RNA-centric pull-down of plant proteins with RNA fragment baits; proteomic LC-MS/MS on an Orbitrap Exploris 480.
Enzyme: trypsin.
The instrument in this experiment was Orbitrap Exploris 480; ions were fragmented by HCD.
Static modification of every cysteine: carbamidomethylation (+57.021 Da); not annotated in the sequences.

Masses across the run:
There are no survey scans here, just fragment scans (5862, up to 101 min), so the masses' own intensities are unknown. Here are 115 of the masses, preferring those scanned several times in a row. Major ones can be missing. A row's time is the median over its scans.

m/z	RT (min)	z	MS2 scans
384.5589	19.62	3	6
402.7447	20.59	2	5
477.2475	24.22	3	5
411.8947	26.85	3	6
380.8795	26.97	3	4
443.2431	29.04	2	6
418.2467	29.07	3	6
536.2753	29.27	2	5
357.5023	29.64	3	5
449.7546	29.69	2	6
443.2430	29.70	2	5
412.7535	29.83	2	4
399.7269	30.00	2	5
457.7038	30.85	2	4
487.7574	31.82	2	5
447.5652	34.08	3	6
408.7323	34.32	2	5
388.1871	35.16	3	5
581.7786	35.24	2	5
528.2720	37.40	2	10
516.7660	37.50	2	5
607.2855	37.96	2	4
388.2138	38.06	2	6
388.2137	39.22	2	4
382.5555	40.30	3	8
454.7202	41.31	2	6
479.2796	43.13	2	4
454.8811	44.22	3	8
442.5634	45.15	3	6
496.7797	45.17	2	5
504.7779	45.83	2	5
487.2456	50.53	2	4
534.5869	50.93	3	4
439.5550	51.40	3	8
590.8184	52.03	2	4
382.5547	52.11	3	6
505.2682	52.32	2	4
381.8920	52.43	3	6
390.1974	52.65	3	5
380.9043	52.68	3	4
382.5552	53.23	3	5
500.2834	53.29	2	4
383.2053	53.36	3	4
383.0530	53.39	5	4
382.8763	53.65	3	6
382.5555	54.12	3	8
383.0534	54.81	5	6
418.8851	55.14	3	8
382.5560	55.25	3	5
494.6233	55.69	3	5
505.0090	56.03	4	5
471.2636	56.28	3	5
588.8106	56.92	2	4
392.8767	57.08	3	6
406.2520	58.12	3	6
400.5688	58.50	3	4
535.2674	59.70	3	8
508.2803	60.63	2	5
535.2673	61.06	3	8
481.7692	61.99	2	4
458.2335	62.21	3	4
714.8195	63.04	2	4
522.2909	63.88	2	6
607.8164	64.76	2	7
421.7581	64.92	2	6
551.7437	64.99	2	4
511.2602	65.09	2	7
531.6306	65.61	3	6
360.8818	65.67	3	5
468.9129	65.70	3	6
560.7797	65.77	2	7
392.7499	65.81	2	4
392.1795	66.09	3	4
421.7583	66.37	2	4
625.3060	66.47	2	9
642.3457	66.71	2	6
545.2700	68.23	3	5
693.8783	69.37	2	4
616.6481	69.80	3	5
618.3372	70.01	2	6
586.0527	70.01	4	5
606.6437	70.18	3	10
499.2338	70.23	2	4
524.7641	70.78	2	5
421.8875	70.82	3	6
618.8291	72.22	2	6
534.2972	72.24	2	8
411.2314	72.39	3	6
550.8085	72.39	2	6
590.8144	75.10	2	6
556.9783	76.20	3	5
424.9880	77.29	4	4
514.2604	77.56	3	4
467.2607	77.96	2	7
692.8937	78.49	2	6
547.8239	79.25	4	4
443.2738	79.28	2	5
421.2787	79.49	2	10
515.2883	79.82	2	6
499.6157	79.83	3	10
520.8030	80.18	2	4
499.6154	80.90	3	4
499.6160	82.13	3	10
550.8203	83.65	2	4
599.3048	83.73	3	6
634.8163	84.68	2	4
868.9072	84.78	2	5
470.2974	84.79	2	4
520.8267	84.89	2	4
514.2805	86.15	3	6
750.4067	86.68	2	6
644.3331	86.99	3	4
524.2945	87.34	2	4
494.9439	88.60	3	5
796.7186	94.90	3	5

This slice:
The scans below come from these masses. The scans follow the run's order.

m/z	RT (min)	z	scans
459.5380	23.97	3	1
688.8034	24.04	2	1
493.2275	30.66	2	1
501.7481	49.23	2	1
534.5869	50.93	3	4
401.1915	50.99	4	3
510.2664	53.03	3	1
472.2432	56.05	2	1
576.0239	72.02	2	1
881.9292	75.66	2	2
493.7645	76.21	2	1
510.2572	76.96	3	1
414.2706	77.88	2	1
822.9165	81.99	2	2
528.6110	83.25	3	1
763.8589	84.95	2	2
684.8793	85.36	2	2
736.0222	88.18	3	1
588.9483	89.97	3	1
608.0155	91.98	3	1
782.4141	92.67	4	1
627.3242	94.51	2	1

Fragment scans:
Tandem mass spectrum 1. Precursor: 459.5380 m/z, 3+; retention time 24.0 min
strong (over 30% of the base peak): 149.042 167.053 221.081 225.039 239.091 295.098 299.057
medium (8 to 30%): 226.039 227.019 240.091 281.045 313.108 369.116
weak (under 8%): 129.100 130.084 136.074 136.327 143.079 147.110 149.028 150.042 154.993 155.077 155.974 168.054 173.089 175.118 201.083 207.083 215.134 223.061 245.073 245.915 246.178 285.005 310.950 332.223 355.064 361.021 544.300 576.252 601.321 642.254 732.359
Peak identities: 601.32 = y6, 129.10 = y1-H2O, 732.36 = y7, 143.08 = b2, 147.11 = y1, 332.22 = y3, 544.30 = y5, 130.08 = y1-NH3
What it could be:
- AAEDEEMGPDGKK - highly likely

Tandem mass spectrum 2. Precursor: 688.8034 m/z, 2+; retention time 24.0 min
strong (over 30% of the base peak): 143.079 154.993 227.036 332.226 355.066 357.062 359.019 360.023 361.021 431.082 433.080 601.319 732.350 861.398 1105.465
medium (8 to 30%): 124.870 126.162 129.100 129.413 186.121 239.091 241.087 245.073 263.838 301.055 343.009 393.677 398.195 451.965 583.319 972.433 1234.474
The same neutral mass as scan 1, at another charge and at about the same time. Recurring here: scan 1's b2, y3 and y6.
Peak identities: 601.32 = y6, 143.08 = b2, 1105.47 = y10, 861.40 = y8, 332.23 = y3, 129.10 = y1-H2O, 972.43 = y9-H2O, 398.20 = internal-PDGK
What it could be:
- AAEDEEMGPDGKK - highly likely

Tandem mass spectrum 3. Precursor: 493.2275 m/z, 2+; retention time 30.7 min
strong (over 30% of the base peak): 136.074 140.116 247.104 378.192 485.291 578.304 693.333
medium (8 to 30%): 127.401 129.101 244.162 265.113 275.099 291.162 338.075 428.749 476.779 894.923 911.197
Peak identities: 378.19 = y4, 578.30 = y6, 136.07 = imm. Y, 693.33 = y7, 129.10 = y1-H2O, 275.10 = b2-H2O, 265.11 = a2, 291.16 = y3
What it could be:
- EYDSISGSK - almost certain

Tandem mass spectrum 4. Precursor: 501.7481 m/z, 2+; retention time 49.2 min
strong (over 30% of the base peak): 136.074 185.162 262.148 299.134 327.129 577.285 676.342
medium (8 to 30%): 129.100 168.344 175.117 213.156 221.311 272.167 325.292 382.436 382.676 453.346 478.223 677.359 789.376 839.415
Peak identities: 136.07 = imm. Y, 299.13 = a2, 262.15 = y2, 577.29 = y5, 327.13 = b2, 478.22 = y4, 839.42 = y7, 175.12 = y1
What it could be:
- YYVVTDSR - almost certain

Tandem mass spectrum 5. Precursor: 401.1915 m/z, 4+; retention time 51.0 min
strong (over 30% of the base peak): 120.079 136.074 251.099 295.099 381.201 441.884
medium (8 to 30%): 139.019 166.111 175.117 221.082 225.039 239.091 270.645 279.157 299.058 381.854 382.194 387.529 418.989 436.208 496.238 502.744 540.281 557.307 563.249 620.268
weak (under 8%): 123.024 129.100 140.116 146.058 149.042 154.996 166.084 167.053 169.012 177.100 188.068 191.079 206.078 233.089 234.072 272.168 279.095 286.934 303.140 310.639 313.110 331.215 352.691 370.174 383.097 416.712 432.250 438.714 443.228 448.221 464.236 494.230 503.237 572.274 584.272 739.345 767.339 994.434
Peak identities: 441.88 = y10³⁺, 251.10 = a2, 381.20 = y6²⁺, 136.07 = imm. Y, 120.08 = imm. F, 279.16 = y4²⁺, 166.11 = y2²⁺, 175.12 = y1, 387.53 = y9³⁺, 540.28 = y4-NH3, 563.25 = internal-YRQD, 270.65 = y4-NH3²⁺, 496.24 = y11³⁺, 502.74 = y8²⁺, 557.31 = y4, 438.71 = y7²⁺, 443.23 = y3-NH3, 331.22 = y2, 494.23 = y8-NH3²⁺, 352.69 = y5²⁺, 448.22 = internal-YRQ, 279.10 = b2, 572.27 = y9-NH3²⁺
What it could be:
- DYYRQDGFPERR - almost certain

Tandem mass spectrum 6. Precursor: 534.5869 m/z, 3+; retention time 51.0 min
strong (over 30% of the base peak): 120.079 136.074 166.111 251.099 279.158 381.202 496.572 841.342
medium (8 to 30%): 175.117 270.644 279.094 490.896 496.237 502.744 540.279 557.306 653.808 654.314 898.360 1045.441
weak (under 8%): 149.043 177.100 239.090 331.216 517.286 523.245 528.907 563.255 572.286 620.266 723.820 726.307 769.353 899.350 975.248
The same neutral mass as scan 5, at another charge and at about the same time. Shared peaks include scan 5's y1, y2, y2²⁺, y4, y4²⁺, y6²⁺, y8²⁺ and y11³⁺.
Peak identities: 381.20 = y6²⁺, 166.11 = y2²⁺, 251.10 = a2, 841.34 = b6, 120.08 = imm. F, 136.07 = imm. Y, 496.57 = y11³⁺+i, 279.16 = y4²⁺, 175.12 = y1, 654.31 = y10-NH3²⁺+i, 540.28 = y4-NH3, 496.24 = y11³⁺, 898.36 = b7, 653.81 = y10-NH3²⁺, 270.64 = y4-NH3²⁺, 557.31 = y4, 502.74 = y8²⁺, 279.09 = b2, 572.29 = y9-NH3²⁺, 726.31 = b5, 563.26 = internal-YRQD, 331.22 = y2, 528.91 = precursor-NH3³⁺
What it could be:
- DYYRQDGFPERR - almost certain

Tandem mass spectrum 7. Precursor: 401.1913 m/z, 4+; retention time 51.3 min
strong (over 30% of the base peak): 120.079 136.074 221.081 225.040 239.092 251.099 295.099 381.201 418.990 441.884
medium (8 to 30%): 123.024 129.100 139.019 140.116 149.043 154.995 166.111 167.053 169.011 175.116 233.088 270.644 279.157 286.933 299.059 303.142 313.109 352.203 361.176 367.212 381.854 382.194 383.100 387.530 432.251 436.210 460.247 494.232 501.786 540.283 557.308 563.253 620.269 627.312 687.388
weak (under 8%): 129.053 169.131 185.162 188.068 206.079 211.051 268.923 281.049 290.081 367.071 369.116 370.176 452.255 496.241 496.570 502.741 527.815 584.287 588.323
Same precursor as scan 5 and at about the same time. Shared peaks include that scan's y2²⁺, y4, y4²⁺, y6²⁺, y8²⁺, y9³⁺, y10³⁺ and y11³⁺.
Peak identities: 441.88 = y10³⁺, 251.10 = a2, 136.07 = imm. Y, 381.20 = y6²⁺, 120.08 = imm. F, 175.12 = y1, 279.16 = y4²⁺, 166.11 = y2²⁺, 540.28 = y4-NH3, 387.53 = y9³⁺, 563.25 = internal-YRQD, 270.64 = y4-NH3²⁺, 494.23 = y8-NH3²⁺, 557.31 = y4, 496.57 = y11³⁺+i, 496.24 = y11³⁺, 502.74 = y8²⁺
What it could be:
- DYYRQDGFPERR - almost certain

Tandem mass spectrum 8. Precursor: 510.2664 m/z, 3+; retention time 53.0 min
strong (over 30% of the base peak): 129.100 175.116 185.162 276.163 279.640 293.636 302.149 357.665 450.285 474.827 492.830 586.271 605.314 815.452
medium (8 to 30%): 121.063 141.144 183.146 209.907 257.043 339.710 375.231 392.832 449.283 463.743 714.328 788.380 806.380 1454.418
Peak identities: 357.67 = b5²⁺, 586.27 = b4, 815.45 = y7, 605.31 = y5, 276.16 = y2, 293.64 = b4²⁺, 175.12 = y1, 714.33 = b5, 463.74 = y8-NH3²⁺
What it could be:
- REYHQPLSLETR - highly likely

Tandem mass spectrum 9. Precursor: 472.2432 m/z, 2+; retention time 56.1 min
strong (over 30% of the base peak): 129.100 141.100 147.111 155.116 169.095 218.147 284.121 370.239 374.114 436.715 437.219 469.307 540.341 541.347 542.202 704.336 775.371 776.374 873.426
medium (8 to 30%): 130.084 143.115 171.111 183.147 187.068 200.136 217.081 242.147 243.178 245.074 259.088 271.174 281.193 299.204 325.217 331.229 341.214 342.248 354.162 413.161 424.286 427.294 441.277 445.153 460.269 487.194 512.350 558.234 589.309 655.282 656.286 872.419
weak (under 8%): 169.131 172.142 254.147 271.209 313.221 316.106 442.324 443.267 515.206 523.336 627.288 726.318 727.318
Peak identities: 141.10 = a2, 775.37 = y7, 437.22 = y8²⁺+i, 129.10 = y1-H2O, 436.72 = y8²⁺, 704.34 = y6, 218.15 = y2, 147.11 = y1, 374.11 = internal-DEE, 284.12 = internal-PAD, 169.10 = b2, 542.20 = internal-PADEE, 872.42 = y8, 130.08 = y1-NH3, 413.16 = internal-PADE, 331.23 = y3, 589.31 = y5, 460.27 = y4, 445.15 = internal-ADEE, 200.14 = y2-H2O, 655.28 = internal-PADEEL, 487.19 = internal-DEEL, 316.11 = internal-ADE, 313.22 = y3-H2O, 726.32 = b7
What it could be:
- APADEELAK - almost certain

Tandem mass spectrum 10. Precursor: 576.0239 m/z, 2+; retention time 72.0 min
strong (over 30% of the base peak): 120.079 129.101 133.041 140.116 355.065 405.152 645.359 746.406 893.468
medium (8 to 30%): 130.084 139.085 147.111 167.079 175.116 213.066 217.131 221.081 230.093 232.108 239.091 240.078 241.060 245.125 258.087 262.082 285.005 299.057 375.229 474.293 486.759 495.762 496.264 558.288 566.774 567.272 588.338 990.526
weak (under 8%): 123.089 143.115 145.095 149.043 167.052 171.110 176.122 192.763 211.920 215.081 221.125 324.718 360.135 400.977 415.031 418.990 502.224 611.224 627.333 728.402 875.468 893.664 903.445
Peak identities: none
What it could be: unknown

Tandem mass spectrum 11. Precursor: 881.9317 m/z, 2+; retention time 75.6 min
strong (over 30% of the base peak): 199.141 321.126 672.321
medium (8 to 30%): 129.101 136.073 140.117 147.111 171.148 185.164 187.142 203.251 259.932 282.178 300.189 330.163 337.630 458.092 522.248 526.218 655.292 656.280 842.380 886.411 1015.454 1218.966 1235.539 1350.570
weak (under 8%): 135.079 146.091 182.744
Peak identities: 672.32 = y6, 199.14 = b2, 300.19 = b3, 282.18 = b3-H2O, 1350.57 = y12, 171.15 = a2, 526.22 = internal-PANNE, 1015.45 = y9, 1235.54 = y11, 330.16 = internal-TID, 886.41 = y8, 147.11 = y1, 655.29 = y6-NH3, 136.07 = imm. Y, 129.10 = y1-H2O
What it could be:
- VVTIDGYEDVPANNEK - almost certain

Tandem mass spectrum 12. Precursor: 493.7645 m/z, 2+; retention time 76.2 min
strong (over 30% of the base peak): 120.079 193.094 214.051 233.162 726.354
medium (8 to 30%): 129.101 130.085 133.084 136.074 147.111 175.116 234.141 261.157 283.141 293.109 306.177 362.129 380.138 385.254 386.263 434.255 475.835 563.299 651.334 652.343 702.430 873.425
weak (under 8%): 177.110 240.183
Peak identities: 120.08 = imm. F, 726.35 = y6, 233.16 = a2, 136.07 = imm. Y, 434.26 = y4, 873.43 = y7, 234.14 = y2, 129.10 = y1-H2O, 563.30 = y5, 293.11 = internal-YE, 261.16 = b2, 380.14 = internal-YES, 362.13 = internal-YES-H2O, 130.09 = y1-NH3, 147.11 = y1
What it could be:
- IFYESLSK - about even
- LFYESLSK - about even
Leucine and isoleucine cannot be told apart here.

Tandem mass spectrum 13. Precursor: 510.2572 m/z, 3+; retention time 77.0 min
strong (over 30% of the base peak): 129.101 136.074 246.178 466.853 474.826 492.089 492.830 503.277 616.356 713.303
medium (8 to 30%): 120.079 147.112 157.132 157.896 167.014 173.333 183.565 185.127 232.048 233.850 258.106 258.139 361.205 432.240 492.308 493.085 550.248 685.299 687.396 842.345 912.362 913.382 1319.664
Peak identities: 136.07 = imm. Y, 503.28 = y5, 129.10 = y1-H2O, 246.18 = y2, 616.36 = y6, 713.30 = b5, 550.25 = b4, 687.40 = y7, 842.35 = b6, 258.11 = internal-AAD, 157.13 = internal-AI-CO, 432.24 = y4, 147.11 = y1, 361.21 = y3, 913.38 = b7, 258.14 = b2, 185.13 = internal-AI
What it could be:
- KEEYYEAIAADVK - almost certain

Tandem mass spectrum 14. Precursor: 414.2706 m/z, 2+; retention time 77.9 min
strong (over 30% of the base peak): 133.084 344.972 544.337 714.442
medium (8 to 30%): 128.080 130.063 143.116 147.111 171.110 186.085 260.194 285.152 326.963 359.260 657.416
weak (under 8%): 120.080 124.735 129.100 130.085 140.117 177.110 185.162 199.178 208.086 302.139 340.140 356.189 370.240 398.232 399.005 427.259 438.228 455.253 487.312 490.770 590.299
Peak identities: 714.44 = y7, 544.34 = y5, 171.11 = b2, 143.12 = a2, 285.15 = internal-GQV, 657.42 = y6, 147.11 = y1, 260.19 = y2, 359.26 = y3, 129.10 = y1-H2O, 356.19 = internal-GIGQ, 398.23 = internal-IGQV, 130.09 = y1-NH3
What it could be:
- LGIGQVIK - highly likely

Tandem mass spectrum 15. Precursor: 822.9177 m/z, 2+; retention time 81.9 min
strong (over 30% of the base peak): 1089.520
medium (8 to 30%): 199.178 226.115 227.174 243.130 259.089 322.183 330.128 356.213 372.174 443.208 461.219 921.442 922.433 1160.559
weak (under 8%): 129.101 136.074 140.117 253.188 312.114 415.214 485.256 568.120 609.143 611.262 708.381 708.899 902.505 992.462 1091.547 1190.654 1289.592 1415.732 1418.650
Peak identities: 1089.52 = y10, 199.18 = a2, 227.17 = b2, 322.18 = y2, 921.44 = y8, 330.13 = internal-EEA, 1160.56 = y11, 259.09 = internal-EE, 443.21 = internal-IEEA, 243.13 = internal-IE, 356.21 = b3, 372.17 = internal-IEE, 461.22 = y8²⁺, 1418.65 = y13, 1289.59 = y12, 992.46 = y9, 485.26 = b4, 312.11 = internal-EEA-H2O, 611.26 = y5
What it could be:
- IIEEAPAPNVSSDFR - almost certain

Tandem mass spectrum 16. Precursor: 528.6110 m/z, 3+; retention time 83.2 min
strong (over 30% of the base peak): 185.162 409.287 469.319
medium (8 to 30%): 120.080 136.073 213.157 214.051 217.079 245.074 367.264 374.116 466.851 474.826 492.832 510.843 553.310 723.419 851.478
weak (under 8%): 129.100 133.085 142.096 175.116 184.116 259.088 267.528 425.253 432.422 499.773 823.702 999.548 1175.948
Peak identities: 185.16 = a2, 723.42 = y6, 851.48 = y7, 120.08 = imm. F, 374.12 = internal-DEE, 213.16 = b2, 553.31 = y4, 425.25 = y3, 175.12 = y1, 499.77 = y8²⁺
What it could be:
- LVDEEFQGIQHLR - almost certain

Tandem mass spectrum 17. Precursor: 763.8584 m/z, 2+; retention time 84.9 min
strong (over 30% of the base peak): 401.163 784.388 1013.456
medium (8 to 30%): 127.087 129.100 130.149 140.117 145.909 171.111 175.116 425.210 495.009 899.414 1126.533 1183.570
Peak identities: 784.39 = y6, 1013.46 = y8, 401.16 = b4, 1183.57 = y10, 425.21 = y3, 899.41 = y7, 1126.53 = y9, 171.11 = internal-IG, 175.12 = y1
What it could be:
- DDIGINDPYVSYR - almost certain

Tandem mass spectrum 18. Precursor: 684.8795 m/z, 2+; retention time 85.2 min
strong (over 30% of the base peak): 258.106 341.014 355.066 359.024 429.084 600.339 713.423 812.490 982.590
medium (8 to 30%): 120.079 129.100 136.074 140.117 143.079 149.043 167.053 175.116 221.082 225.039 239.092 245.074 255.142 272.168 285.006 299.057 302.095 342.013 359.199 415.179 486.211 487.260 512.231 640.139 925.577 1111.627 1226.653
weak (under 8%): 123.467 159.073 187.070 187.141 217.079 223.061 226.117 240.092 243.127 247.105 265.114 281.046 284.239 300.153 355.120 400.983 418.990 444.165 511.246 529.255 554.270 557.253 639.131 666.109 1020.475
Peak identities: 713.42 = y6, 812.49 = y7, 600.34 = y5, 982.59 = y9, 258.11 = b3, 302.10 = internal-DEG, 487.26 = y4, 143.08 = b2, 1111.63 = y10, 925.58 = y8, 359.20 = y3, 272.17 = y2, 1226.65 = y11, 175.12 = y1, 415.18 = internal-DEGL, 255.14 = y2-NH3, 300.15 = internal-EGL, 240.09 = b3-H2O, 444.17 = b5, 529.26 = a6, 557.25 = b6
What it could be:
- AADEGLVIIQSPR - almost certain

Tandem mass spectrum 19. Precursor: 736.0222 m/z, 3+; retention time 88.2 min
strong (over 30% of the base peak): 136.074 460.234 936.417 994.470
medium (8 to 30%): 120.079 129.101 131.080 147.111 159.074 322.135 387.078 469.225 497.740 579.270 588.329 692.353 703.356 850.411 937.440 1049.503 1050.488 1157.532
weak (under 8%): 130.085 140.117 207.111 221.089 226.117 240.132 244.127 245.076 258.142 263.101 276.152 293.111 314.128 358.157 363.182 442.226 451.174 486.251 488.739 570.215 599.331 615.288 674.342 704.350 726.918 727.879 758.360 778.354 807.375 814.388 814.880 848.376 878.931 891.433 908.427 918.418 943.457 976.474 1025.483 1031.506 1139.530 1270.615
Peak identities: 136.07 = imm. Y, 994.47 = y9, 460.23 = y4, 936.42 = b8, 129.10 = y1-H2O, 131.08 = a2, 1157.53 = y10, 588.33 = y5, 579.27 = b5, 1049.50 = b9, 703.36 = y6, 159.07 = b2, 120.08 = imm. F, 497.74 = y9²⁺, 692.35 = b6, 322.14 = b3, 147.11 = y1, 469.23 = y8²⁺, 807.38 = b7, 130.09 = y1-NH3, 442.23 = y4-H2O, 358.16 = internal-LDE, 486.25 = internal-EKLD, 258.14 = y2-H2O, 451.17 = b4, 276.15 = y2, 1139.53 = y10-H2O, 221.09 = internal-YG, 363.18 = y3, 488.74 = y9-H2O²⁺, 674.34 = b6-H2O, 245.08 = internal-DE, 244.13 = internal-DK, 908.43 = a8, 1270.62 = y11, 814.39 = y14²⁺, 293.11 = internal-YE, 314.13 = internal-PSE, 263.10 = internal-FD
What it could be:
- SAYEKLDEIYGSFDKPSEK - almost certain

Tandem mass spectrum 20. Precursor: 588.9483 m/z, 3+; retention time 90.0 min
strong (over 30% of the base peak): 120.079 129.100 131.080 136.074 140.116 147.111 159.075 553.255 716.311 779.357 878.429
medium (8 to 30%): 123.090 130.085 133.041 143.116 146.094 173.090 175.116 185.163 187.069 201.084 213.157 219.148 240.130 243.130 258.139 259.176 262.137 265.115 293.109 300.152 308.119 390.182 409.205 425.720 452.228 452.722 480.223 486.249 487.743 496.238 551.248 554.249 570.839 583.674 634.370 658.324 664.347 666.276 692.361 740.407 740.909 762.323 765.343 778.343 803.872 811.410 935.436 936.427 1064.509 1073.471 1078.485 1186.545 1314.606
Relative to scan 19, the neutral mass is about 441.22 Da lighter. Recurring here: scan 19's b2, b6, b8 and y1. Shifted by that mass: that scan's y6 to 262.14 (y2 here), y9 to 553.26 (y5 here), y10 to 716.31 (y6 here).
Peak identities: 136.07 = imm. Y, 129.10 = y1-H2O, 131.08 = a2, 553.26 = y5, 120.08 = imm. F, 716.31 = y6, 147.11 = y1, 159.08 = b2, 262.14 = y2, 130.09 = y1-NH3, 243.13 = internal-EI, 936.43 = b8, 496.24 = y4, 1073.47 = y9, 1186.55 = y10, 265.12 = internal-YE-CO, 409.21 = y3, 486.25 = internal-EKLD, 692.36 = b6, 293.11 = internal-YE, 803.87 = y13²⁺, 308.12 = internal-YGS, 811.41 = y7-H2O
What it could be:
- SAYEKLDEIYGSFDK - almost certain

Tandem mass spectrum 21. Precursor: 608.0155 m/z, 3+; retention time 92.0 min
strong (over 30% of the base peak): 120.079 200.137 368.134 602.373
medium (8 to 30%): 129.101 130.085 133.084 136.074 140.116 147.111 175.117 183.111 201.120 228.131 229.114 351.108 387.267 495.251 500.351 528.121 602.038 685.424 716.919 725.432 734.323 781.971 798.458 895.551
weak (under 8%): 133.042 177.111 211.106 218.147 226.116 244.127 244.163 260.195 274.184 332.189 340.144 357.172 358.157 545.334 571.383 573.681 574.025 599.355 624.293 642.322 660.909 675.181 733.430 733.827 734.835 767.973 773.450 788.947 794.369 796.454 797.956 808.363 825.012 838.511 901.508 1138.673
Peak identities: 200.14 = a2, 895.55 = y9, 129.10 = y1-H2O, 147.11 = y1, 130.09 = y1-NH3, 685.42 = y7, 228.13 = b2, 798.46 = y15²⁺+i, 797.96 = y15²⁺, 358.16 = internal-EVE, 1138.67 = y11, 788.95 = y15-H2O²⁺, 244.16 = y2, 211.11 = b2-NH3, 357.17 = b3, 733.43 = y14²⁺, 340.14 = b3-NH3
What it could be:
- NIEVEVDKPLGLTLGPK - highly likely

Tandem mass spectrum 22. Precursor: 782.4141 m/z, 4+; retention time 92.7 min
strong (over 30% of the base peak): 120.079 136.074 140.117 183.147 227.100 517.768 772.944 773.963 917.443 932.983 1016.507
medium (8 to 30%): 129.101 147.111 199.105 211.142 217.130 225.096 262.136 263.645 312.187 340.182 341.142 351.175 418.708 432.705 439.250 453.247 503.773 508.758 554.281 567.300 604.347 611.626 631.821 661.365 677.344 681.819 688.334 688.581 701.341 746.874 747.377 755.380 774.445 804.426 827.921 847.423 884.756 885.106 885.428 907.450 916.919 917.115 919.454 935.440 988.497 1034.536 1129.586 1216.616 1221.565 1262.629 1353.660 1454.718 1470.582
Peak identities: 1016.51 = y9, 932.98 = y17²⁺, 517.77 = b9²⁺, 120.08 = imm. F, 1034.54 = b9, 439.25 = internal-VEPI, 508.76 = y9²⁺, 567.30 = b10²⁺, 661.37 = b6, 1216.62 = y11, 804.43 = y7, 1262.63 = b11, 1454.72 = y13, 827.92 = y15²⁺, 1129.59 = y10, 1353.66 = y12, 340.18 = internal-EPI, 631.82 = b11²⁺, 988.50 = y18-H2O²⁺, 312.19 = internal-PIT, 604.35 = b5, 677.34 = y12²⁺, 919.45 = y8, 453.25 = b8²⁺
What it could be:
- RKFTAGPFEVEPITVTHSIPDCSGIVLR - almost certain

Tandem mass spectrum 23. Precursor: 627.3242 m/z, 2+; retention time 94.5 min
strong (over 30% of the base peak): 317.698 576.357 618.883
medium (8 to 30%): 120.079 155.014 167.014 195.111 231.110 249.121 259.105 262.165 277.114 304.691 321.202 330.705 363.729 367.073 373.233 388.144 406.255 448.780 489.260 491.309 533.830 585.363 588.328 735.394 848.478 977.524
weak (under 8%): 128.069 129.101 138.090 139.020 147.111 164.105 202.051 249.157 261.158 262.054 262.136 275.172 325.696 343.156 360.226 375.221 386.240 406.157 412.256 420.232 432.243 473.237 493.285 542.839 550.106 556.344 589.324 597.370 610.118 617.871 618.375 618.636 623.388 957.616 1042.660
Peak identities: 735.39 = y7, 489.26 = y5, 249.12 = a2, 120.08 = imm. F, 588.33 = y6, 388.14 = b3-H2O, 848.48 = y8, 259.11 = b2-H2O, 277.11 = b2, 977.52 = y9, 360.23 = internal-IFV, 262.14 = y2, 406.16 = b3, 432.24 = y4, 147.11 = y1, 129.10 = y1-H2O, 375.22 = y3, 343.16 = internal-GGLD
What it could be:
- EFEIFVGGLDK - almost certain

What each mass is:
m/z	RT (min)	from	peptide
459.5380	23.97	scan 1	AAEDEEMGPDGKK
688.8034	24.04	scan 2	AAEDEEMGPDGKK
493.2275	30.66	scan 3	EYDSISGSK
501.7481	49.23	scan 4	YYVVTDSR
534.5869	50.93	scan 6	DYYRQDGFPERR
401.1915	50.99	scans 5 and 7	DYYRQDGFPERR
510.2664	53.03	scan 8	REYHQPLSLETR
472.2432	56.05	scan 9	APADEELAK
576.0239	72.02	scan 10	unknown
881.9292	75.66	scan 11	VVTIDGYEDVPANNEK
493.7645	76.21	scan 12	IFYESLSK (I or L uncertain)
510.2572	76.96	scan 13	KEEYYEAIAADVK
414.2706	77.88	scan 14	LGIGQVIK
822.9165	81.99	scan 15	IIEEAPAPNVSSDFR
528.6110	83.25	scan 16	LVDEEFQGIQHLR
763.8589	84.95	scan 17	DDIGINDPYVSYR
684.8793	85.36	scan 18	AADEGLVIIQSPR
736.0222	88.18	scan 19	SAYEKLDEIYGSFDKPSEK
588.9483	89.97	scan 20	SAYEKLDEIYGSFDK
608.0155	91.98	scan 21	NIEVEVDKPLGLTLGPK
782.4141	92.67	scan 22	RKFTAGPFEVEPITVTHSIPDCSGIVLR
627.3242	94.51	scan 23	EFEIFVGGLDK